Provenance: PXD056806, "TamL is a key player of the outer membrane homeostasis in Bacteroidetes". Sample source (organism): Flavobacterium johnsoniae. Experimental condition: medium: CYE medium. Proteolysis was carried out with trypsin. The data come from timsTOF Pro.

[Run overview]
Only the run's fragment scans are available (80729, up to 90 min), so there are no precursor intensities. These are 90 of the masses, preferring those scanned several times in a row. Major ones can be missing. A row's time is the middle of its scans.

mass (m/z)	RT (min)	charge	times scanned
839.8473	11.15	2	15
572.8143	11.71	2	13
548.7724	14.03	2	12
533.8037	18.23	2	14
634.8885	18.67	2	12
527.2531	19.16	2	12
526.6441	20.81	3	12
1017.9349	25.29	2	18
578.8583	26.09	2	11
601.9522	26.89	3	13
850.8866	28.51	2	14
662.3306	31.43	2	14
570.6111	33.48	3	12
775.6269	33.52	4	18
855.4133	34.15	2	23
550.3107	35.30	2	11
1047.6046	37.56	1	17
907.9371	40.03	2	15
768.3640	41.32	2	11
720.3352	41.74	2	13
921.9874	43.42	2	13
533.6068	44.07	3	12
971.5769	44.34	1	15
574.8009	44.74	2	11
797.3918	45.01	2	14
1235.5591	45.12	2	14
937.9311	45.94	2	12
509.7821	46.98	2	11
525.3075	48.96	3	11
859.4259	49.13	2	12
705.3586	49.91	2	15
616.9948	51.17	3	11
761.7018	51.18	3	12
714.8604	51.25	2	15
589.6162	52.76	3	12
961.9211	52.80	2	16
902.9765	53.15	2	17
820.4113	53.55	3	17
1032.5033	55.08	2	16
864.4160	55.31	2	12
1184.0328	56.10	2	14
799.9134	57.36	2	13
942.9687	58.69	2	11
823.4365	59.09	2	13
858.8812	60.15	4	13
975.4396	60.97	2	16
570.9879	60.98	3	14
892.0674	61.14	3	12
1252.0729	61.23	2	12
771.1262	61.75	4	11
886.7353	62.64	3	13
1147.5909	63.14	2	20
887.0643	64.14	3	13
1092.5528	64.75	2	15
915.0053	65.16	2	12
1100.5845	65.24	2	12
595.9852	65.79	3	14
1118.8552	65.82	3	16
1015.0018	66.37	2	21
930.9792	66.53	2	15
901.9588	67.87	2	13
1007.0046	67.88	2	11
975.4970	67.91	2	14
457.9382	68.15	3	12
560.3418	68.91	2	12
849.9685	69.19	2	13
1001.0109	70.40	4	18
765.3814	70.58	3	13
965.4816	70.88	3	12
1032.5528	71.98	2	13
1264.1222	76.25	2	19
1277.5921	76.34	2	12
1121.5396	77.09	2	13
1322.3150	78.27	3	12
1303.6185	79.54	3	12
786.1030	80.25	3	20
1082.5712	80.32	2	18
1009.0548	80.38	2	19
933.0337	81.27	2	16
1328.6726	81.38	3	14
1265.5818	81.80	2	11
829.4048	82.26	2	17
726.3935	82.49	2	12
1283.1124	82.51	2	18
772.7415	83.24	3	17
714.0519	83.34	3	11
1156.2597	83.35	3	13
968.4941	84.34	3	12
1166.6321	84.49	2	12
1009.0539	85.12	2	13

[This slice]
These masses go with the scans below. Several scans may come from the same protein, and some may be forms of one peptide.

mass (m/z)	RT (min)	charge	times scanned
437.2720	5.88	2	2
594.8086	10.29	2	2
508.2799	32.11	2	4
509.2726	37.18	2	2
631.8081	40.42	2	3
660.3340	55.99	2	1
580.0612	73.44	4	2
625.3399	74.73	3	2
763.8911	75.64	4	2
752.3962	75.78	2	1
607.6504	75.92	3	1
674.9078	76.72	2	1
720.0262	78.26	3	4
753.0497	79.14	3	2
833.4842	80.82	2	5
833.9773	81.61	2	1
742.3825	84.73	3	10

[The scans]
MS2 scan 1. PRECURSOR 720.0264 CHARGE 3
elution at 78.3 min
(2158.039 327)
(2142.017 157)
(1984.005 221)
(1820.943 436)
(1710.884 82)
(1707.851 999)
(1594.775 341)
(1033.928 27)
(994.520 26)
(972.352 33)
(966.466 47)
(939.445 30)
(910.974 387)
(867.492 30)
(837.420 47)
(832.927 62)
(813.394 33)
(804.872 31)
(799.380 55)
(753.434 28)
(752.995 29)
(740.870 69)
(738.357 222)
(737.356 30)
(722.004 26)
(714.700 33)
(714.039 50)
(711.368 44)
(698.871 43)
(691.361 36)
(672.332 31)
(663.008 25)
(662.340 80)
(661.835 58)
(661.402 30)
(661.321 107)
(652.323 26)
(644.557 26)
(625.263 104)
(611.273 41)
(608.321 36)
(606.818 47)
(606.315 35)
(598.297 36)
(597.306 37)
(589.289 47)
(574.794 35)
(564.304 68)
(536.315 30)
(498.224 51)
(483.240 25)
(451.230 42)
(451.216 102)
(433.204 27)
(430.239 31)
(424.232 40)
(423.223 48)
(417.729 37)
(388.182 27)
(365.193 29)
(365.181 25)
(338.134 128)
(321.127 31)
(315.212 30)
Fragment assignments: y3 (365.18), y5 (625.26), y6 (738.36), y7 (837.42), y8²⁺ (483.24), y12²⁺ (740.87), y13 (1594.78), y14 (1707.85), y15 (1820.94), y15²⁺ (910.97), y16 (1984.01), b3 (338.13), b4 (451.22), b5 (564.30), b7²⁺ (417.73), b10²⁺ (597.31), b11²⁺ (661.32), b4-H2O (433.20), b11-H2O²⁺ (652.32), a4 (423.22)
Sequences that fit:
#1 SSYILNRPFDQVIEMMSK 0.99

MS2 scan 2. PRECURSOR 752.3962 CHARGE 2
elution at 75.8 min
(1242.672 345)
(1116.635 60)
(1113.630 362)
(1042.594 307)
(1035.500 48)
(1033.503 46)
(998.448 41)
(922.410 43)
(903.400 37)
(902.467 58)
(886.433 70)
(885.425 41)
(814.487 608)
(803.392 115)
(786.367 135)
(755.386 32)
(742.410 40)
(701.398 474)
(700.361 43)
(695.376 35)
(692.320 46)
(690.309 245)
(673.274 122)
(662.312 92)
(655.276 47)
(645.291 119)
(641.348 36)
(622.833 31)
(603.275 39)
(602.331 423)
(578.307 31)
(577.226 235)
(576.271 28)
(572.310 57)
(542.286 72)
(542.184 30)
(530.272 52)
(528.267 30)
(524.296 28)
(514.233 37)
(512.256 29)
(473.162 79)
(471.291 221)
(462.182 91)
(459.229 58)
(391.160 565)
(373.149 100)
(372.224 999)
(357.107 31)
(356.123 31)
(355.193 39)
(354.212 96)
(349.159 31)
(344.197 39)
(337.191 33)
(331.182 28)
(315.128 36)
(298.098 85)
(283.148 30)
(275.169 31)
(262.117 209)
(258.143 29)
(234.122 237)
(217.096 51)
Fragment assignments: y2 (275.17), y3 (372.22), y4 (471.29), y5 (602.33), y6 (701.40), y7 (814.49), y9 (1042.59), y10 (1113.63), y11 (1242.67), y12²⁺ (695.38), b2 (262.12), b3 (391.16), b5 (577.23), b6 (690.31), b7 (803.39), b8 (902.47), b9 (1033.50), y2-NH3 (258.14), y3-H2O (354.21), y3-NH3 (355.19), b3-H2O (373.15), b6-NH3 (673.27), b7-NH3 (786.37), b8-NH3 (885.43), a2 (234.12), a6 (662.31), LVM internal (344.20)
Sequences that fit:
#1 NFEADILVMVPQK 0.99

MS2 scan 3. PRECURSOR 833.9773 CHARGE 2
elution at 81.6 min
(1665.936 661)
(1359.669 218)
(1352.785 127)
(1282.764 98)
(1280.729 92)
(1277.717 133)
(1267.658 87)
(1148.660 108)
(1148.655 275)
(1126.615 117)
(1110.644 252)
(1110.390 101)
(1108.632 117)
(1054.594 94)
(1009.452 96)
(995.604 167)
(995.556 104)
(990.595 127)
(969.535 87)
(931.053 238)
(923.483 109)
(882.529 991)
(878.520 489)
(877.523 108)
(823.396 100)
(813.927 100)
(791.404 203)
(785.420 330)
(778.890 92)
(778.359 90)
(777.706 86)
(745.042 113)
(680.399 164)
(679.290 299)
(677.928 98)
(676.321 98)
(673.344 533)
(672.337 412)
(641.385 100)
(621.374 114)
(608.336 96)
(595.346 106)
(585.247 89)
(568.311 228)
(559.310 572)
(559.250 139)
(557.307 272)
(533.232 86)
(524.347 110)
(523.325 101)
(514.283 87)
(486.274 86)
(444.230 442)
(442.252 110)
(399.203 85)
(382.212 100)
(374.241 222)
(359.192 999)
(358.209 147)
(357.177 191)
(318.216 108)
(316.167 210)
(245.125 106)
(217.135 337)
Fragment assignments: y3 (359.19), y5 (559.31), y8 (882.53), y9 (995.60), y10 (1110.64), y12 (1280.73), b3 (316.17), b5 (444.23), b6 (557.31), b7 (672.34), b8 (785.42), b10 (995.56), b11 (1108.63), a2 (217.14), AGLD internal (357.18)
Sequences that fit:
#1 IMAAGLDIPLLSIPKN(deam) 0.98

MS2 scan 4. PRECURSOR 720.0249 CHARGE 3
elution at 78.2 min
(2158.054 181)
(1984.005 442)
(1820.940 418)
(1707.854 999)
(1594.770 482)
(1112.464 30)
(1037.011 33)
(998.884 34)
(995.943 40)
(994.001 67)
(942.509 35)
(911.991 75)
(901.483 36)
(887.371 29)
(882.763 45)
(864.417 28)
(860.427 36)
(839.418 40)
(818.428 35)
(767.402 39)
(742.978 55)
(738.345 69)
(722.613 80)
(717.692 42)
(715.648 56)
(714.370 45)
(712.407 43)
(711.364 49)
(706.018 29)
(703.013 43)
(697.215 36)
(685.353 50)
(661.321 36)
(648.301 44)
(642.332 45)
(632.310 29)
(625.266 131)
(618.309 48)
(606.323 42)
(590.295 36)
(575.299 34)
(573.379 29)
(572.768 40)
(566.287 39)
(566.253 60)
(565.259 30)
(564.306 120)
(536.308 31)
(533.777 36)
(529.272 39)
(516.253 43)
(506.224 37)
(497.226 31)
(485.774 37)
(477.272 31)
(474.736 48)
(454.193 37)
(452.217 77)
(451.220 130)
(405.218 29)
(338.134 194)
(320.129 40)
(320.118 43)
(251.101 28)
The same precursor as scan 1 and at about the same time. Recurring here: that scan's b5, b11²⁺, y5, y6, y13, y14, y15 and y16.
Fragment assignments: y5 (625.27), y6 (738.35), y13 (1594.77), y14 (1707.85), y15 (1820.94), y16 (1984.01), b3 (338.13), b4 (451.22), b5 (564.31), b11²⁺ (661.32), b13²⁺ (767.40), y8-NH3²⁺ (474.74), b3-H2O (320.13), a5 (536.31), p (2158.05), SY internal (251.10), SYIL internal (477.27), RPFD internal (516.25)
Sequences that fit:
#1 SSYILNRPFDQVIEMMSK 0.80

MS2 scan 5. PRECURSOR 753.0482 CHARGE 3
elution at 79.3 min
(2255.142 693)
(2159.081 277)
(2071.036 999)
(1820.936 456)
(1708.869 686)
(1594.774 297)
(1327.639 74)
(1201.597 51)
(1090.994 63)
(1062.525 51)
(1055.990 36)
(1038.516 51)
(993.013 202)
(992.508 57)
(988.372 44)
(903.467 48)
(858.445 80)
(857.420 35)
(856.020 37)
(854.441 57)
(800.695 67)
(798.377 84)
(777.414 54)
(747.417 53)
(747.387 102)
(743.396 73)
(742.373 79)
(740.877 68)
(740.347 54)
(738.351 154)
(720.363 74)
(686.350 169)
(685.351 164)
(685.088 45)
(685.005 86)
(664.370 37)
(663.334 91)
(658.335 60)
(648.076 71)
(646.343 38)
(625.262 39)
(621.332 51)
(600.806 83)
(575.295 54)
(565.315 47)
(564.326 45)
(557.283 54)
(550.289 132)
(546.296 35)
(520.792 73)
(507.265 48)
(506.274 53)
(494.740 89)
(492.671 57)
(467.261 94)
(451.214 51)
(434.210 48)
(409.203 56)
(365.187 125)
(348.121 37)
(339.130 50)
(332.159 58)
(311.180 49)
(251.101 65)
Relative to scan 1, this peptide measures about 99.07 Da heavier. The peaks in common include scan 1's y3, y5, y6, y12²⁺, y13 and y15. Moved by the same mass, divided by the ion's charge: that scan's b4 to 550.29 (b5 here), b7²⁺ to 467.26 (b8²⁺ here).
Fragment assignments: y3 (365.19), y5 (625.26), y6 (738.35), y12²⁺ (740.88), y13 (1594.77), y14²⁺ (854.44), y15 (1820.94), y16²⁺ (992.51), y17 (2071.04), b5 (550.29), b7 (777.41), b8²⁺ (467.26), p-NH3³⁺ (747.39)
Sequences that fit:
#1 VSSYILNRPFDQVIEMMSK 0.99

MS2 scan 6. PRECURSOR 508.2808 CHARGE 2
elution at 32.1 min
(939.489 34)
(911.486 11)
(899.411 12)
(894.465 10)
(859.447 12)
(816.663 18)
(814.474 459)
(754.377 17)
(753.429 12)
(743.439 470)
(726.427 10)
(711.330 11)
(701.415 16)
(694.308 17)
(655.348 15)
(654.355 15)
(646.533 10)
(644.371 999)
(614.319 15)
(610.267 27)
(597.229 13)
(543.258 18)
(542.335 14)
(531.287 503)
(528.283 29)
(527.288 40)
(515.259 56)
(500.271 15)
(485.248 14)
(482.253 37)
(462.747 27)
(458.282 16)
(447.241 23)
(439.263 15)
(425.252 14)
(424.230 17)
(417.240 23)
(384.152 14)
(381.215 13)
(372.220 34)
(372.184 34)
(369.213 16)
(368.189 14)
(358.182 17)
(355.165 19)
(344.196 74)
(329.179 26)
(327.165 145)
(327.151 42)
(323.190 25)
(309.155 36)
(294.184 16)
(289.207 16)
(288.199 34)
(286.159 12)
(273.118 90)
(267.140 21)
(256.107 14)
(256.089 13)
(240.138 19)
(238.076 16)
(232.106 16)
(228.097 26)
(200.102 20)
Fragment assignments: y2 (288.20), y3 (417.24), y4 (531.29), y5 (644.37), y6 (743.44), y6²⁺ (372.22), y7 (814.47), b3 (273.12), b4 (372.18), y8-NH3 (911.49), b3-NH3 (256.09), b4-NH3 (355.17), b7-NH3 (711.33)
Sequences that fit:
#1 SNAVINEIR 0.99

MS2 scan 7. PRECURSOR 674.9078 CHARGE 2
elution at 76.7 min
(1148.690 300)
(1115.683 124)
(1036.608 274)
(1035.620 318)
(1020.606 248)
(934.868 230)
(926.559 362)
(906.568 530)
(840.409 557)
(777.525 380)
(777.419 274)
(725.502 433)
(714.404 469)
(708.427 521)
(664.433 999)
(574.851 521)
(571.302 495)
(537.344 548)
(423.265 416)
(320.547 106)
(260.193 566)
Fragment assignments: y2 (260.19), y3 (423.27), y5 (664.43), y6 (777.53), y7 (906.57), y8 (1035.62), y9 (1148.69), y9²⁺ (574.85), b8 (926.56)
Sequences that fit:
#1 SILEELKLYIK 0.99

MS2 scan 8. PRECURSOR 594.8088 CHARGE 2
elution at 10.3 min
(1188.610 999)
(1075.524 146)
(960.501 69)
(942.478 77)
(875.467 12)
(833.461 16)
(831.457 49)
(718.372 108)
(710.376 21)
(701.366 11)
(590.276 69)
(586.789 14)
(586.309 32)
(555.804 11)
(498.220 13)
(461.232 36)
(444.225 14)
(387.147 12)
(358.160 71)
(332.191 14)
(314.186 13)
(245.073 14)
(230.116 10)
Fragment assignments: y3 (332.19), y4 (461.23), y5 (590.28), y6 (718.37), y7 (831.46), y8 (960.50), y9 (1075.52), b3 (358.16), y8-H2O (942.48), b6-H2O (710.38), p (1188.61)
Sequences that fit:
#1 LDEIKEEQGK 0.99

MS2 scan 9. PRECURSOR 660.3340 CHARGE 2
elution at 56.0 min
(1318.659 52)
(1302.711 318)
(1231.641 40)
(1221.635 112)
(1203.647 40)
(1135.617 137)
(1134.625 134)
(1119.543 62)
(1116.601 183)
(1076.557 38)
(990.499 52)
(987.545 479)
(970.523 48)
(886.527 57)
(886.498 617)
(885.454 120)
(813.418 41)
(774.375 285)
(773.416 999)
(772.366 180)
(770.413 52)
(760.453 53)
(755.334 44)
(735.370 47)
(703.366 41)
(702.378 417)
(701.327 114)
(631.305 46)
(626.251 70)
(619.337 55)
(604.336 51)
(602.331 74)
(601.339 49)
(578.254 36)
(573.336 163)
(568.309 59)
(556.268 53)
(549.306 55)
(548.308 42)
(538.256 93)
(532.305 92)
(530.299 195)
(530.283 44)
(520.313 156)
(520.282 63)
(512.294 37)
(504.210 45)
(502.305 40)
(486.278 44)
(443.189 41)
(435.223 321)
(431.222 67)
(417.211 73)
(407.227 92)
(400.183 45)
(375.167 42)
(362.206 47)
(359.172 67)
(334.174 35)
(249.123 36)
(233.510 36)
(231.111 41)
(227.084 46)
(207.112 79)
Fragment assignments: y4 (538.26), y5 (701.33), y6 (772.37), y7 (885.45), y9 (1119.54), b4 (435.22), b5 (548.31), b6 (619.34), y6-NH3 (755.33), b4-H2O (417.21), b5-H2O (530.30), b6-H2O (601.34), a4 (407.23), a5 (520.31)
Sequences that fit:
#1 LSSFIAYYNNK 0.99
Likely interfering peptide: VSFTIAENQIAK (2+, m/z 660.86): b3 (334.17), y5 (573.34), y6 (702.38), y7 (773.42), y8 (886.50), y9 (987.55)

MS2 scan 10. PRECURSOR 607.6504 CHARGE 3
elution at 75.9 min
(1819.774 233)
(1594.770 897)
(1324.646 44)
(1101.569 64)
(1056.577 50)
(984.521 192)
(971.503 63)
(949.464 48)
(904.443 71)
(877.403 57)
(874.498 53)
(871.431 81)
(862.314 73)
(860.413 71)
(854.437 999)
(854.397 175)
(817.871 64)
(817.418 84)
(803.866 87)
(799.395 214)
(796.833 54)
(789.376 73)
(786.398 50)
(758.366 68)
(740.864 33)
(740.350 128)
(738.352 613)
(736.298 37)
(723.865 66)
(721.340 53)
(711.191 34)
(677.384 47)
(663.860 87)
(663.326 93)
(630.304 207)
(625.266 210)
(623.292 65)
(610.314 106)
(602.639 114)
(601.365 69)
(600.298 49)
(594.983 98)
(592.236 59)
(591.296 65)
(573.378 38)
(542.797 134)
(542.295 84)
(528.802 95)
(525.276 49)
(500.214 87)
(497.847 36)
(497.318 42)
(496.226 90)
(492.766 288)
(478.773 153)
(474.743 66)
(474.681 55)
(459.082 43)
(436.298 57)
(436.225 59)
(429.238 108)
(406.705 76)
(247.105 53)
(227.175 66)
Against scan 1, this peptide measures about 337.13 Da lighter. Shared peaks include that scan's y5, y6, y12²⁺ and y13. Shifted by that mass, divided by the ion's charge: that scan's b5 to 227.18 (b2 here), b11²⁺ to 492.77 (b8²⁺ here).
Fragment assignments: y4 (496.23), y5 (625.27), y6 (738.35), y11 (1324.65), y12²⁺ (740.86), y13 (1594.77), y14²⁺ (854.44), b2 (227.18), b4 (497.32), b8 (984.52), b8²⁺ (492.77), b9²⁺ (542.30), y13-NH3²⁺ (789.38)
Sequences that fit:
#1 ILNRPFDQVIEMMSK 0.99

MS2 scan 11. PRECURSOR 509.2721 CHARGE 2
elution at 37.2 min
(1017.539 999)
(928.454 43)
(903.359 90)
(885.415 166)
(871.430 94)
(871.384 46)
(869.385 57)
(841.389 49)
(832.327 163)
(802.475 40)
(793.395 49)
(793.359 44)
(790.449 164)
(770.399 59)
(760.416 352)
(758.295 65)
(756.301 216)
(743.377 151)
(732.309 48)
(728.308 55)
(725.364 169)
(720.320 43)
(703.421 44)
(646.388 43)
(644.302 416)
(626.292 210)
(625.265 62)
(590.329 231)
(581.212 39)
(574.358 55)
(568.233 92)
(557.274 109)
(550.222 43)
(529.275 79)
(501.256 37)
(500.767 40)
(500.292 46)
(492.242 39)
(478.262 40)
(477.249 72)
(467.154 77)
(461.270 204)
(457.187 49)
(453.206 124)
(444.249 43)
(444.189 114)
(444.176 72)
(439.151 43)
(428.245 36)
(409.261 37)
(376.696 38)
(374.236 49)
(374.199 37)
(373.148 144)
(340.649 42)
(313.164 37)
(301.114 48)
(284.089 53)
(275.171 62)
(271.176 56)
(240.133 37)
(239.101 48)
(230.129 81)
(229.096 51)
Fragment assignments: no ion series assigned
Sequences that fit: not identified

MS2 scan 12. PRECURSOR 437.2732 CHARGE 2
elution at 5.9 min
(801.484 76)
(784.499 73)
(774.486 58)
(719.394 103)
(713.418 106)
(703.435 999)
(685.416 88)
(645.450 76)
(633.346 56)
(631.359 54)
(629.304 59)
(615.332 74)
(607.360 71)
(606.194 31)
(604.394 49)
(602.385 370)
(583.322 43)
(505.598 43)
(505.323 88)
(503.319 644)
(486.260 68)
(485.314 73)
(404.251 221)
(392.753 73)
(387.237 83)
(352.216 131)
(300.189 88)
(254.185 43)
Fragment assignments: y3 (404.25), y4 (503.32), y5 (602.39), y6 (703.44), y6²⁺ (352.22), y4-H2O (485.31), y6-H2O (685.42), y7-H2O (784.50), y7-H2O²⁺ (392.75), VTV internal (300.19)
Sequences that fit:
#1 AVTVVEKK 0.98

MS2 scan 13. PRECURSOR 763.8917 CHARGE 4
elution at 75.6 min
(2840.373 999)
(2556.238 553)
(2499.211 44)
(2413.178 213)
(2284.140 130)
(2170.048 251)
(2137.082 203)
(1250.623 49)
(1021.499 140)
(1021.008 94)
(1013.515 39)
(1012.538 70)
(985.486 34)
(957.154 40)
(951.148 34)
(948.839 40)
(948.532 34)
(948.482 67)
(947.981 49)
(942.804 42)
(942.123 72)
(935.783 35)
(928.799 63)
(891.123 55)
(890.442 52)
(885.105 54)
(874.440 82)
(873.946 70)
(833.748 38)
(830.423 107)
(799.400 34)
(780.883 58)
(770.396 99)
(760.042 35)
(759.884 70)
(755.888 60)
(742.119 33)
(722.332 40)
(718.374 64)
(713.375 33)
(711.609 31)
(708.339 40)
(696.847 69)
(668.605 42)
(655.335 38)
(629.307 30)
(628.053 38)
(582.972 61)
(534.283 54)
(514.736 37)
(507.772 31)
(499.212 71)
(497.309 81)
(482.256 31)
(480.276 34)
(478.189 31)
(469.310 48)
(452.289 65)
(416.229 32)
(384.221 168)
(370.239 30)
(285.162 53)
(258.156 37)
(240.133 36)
Fragment assignments: y6 (718.37), y6³⁺ (240.13), y7²⁺ (416.23), y13²⁺ (780.88), y14²⁺ (830.42), y15²⁺ (873.95), y15³⁺ (582.97), y17²⁺ (1021.01), y18 (2170.05), y21 (2499.21), y21³⁺ (833.75), y22 (2556.24), y23³⁺ (890.44), y25 (2840.37), b4 (384.22), b5 (497.31), b8 (770.40), b10 (1012.54), b5-NH3 (480.28), a5 (469.31)
Sequences that fit:
#1 VIGNLGSEIEFFSVDEKLDEIKEEQGK 0.90

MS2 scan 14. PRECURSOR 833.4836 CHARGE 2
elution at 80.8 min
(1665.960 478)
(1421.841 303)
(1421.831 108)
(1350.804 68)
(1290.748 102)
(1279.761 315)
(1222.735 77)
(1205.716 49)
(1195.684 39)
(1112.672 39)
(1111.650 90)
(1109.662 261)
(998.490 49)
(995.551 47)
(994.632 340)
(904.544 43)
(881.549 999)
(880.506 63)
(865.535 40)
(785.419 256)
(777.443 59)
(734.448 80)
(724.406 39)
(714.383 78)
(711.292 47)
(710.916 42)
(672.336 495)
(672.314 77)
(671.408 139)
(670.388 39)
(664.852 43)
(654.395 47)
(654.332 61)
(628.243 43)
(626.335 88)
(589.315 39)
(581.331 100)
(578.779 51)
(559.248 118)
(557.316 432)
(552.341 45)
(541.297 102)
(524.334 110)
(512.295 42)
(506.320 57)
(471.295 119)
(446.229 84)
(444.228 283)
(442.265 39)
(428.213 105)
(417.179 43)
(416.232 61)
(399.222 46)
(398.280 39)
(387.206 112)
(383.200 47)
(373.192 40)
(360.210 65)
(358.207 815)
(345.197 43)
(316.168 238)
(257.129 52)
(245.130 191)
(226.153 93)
Compared with scan 3, the neutral mass is about 0.99 Da lighter. Shared peaks include that scan's b3, b5, b6, b7, b8 and b10. Moved by the same mass: that scan's y3 to 358.21, y8 to 881.55, y9 to 994.63, y10 to 1109.66, y12 to 1279.76.
Fragment assignments: y3 (358.21), y4 (471.30), y6 (671.41), y8 (881.55), y9 (994.63), y10 (1109.66), y11 (1222.74), y12 (1279.76), y13 (1350.80), y14 (1421.84), b2 (245.13), b3 (316.17), b4 (387.21), b5 (444.23), b6 (557.32), b7 (672.34), b8 (785.42), b10 (995.55), b12 (1195.68), y5-NH3 (541.30), y6-NH3 (654.40), y11-NH3 (1205.72), b7-H2O (654.33), b13-H2O (1290.75), a5 (416.23), p (1665.96), GLDI internal (399.22)
Sequences that fit:
#1 IMAAGLDIPLLSIPKN 0.99

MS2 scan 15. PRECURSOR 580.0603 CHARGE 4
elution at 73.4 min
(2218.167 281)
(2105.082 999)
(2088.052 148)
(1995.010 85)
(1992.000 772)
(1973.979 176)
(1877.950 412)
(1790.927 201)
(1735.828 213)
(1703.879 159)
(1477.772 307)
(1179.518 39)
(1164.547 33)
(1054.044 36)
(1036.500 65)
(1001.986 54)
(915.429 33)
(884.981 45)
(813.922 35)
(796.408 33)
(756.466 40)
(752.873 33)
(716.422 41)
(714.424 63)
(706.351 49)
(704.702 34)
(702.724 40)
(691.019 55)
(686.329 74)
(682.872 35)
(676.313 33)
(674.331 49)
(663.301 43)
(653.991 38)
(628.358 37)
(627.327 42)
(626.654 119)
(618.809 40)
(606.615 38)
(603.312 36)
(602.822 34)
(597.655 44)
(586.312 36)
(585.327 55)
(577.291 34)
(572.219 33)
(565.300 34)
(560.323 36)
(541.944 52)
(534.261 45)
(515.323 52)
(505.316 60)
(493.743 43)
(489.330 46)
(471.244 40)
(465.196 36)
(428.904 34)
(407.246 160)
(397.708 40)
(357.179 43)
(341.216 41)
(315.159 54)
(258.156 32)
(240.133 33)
Fragment assignments: y4 (586.31), y5 (714.42), y6²⁺ (407.25), y9²⁺ (602.82), y13 (1703.88), y14 (1790.93), y14³⁺ (597.66), y15 (1877.95), y15³⁺ (626.65), y16 (1992.00), y17 (2105.08), y18 (2218.17), b13²⁺ (752.87), y16-H2O (1973.98), y17-NH3 (2088.05), LLN internal (341.22)
Sequences that fit:
#1 VLLNSSIEKEFEDVKYIYK 0.95

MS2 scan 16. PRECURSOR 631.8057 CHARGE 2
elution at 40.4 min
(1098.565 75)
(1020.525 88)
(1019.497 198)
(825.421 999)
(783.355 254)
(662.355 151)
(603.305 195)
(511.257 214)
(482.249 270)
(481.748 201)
Fragment assignments: y5 (662.36), y6 (825.42), y7²⁺ (481.75), y8 (1019.50), y9²⁺ (603.31)
Sequences that fit:
#1 GWGHYYLNPR 0.99

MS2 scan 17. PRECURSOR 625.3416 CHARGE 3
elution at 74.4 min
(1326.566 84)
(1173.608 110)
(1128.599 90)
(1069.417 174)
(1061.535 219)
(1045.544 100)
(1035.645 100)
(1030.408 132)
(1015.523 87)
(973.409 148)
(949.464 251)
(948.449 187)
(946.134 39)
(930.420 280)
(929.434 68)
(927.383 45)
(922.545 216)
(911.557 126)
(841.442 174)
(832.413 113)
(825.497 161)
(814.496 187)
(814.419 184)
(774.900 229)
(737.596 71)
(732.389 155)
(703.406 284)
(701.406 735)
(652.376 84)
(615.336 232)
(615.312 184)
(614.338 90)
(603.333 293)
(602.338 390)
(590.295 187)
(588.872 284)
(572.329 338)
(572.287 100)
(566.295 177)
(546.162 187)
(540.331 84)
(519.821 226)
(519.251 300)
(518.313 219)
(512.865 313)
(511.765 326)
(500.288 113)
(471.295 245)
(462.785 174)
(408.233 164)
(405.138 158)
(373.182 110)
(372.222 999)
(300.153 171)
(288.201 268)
Against scan 2, the neutral mass is about 370.23 Da heavier. Recurring here: that scan's y3, y4, y5, y6 and y7. Moved by the same mass: that scan's b7 to 1173.61 (b10 here).
Fragment assignments: y3 (372.22), y4 (471.30), y5 (602.34), y6 (701.41), y7 (814.50), b7 (832.41), b10 (1173.61), b5-H2O (614.34), b5-NH3 (615.31), b7-H2O (814.42), b8-H2O (929.43), b8-NH3 (930.42)
Sequences that fit:
#1 EIKNFEADILVMVPQK 0.90

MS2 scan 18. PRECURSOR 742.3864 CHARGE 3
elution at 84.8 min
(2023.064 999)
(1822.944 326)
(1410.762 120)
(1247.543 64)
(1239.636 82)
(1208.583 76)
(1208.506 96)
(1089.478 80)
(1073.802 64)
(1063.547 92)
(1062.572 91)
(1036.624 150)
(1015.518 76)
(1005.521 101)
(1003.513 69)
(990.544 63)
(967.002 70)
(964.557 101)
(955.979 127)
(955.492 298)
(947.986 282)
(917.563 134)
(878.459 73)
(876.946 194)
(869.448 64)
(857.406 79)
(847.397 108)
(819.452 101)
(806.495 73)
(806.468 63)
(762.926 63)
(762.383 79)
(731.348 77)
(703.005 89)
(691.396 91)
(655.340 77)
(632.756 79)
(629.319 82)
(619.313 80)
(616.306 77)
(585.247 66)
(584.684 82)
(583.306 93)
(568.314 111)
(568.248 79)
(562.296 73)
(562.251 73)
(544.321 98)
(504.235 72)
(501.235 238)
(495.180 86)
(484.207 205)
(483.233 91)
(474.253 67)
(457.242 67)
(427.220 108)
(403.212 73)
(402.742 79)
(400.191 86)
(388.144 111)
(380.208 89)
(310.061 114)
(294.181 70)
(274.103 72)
Fragment assignments: y2 (294.18), y4 (544.32), y5 (691.40), y6²⁺ (402.74), y7 (917.56), y15 (1822.94), y16²⁺ (955.49), y17 (2023.06), y18²⁺ (1062.57), b4 (403.21), b5 (474.25), y17-NH3²⁺ (1003.51), SAD internal (274.10), SADN internal (388.14)
Sequences that fit:
#1 TTLSADNITFDELLFHIFK 0.99

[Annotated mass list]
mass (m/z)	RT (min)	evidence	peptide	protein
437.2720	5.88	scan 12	AVTVVEKK	GspD-like type II secretion system secretin protein (A5FMB4)
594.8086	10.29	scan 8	LDEIKEEQGK	UspA domain protein (A5FEX1)
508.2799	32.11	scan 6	SNAVINEIR	UspA domain protein (A5FEX1)
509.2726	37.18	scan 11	unlabelled	-
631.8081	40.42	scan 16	GWGHYYLNPR	Hypothetical lipoprotein (A5FMX5)
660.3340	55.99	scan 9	LSSFIAYYNNK	Hypothetical lipoprotein (A5FMX5)
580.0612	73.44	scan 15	VLLNSSIEKEFEDVKYIYK	UspA domain protein (A5FEX1)
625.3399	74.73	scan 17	EIKNFEADILVMVPQK	UspA domain protein (A5FEX1)
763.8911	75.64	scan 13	VIGNLGSEIEFFSVDEKLDEIKEEQGK	UspA domain protein (A5FEX1)
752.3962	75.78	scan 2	NFEADILVMVPQK	UspA domain protein (A5FEX1)
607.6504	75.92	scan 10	ILNRPFDQVIEMMSK	GspD-like type II secretion system secretin protein (A5FMB4)
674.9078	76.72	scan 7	SILEELKLYIK	GspD-like type II secretion system secretin protein (A5FMB4)
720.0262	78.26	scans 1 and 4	SSYILNRPFDQVIEMMSK	GspD-like type II secretion system secretin protein (A5FMB4)
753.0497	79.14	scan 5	VSSYILNRPFDQVIEMMSK	GspD-like type II secretion system secretin protein (A5FMB4)
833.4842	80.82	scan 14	IMAAGLDIPLLSIPKN	UspA domain protein (A5FEX1)
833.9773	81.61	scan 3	IMAAGLDIPLLSIPKN(deam)	UspA domain protein (A5FEX1)
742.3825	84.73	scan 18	TTLSADNITFDELLFHIFK	GspD-like type II secretion system secretin protein (A5FMB4)

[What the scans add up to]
- Scans 1, 5, 7, 10, 12 and 18: 6 peptides of GspD-like type II secretion system secretin protein (Fjoh_0618, A5FMB4). These scans cover residues 117-124, 175-193, 284-302 and 371-381 of its 634 residues. Scan 4 may belong here too.
- Scans 2, 3, 6, 8, 13, 14, 15 and 17: 7 peptides of UspA domain protein (Fjoh_3232, A5FEX1). These scans cover residues 173-218, 222-230, 232-247 and 262-277 of its 277 residues.
- Scans 9 and 16: 2 peptides of Hypothetical lipoprotein (Fjoh_0407, A5FMX5). These scans cover residues 81-90 and 93-103 of its 266 residues.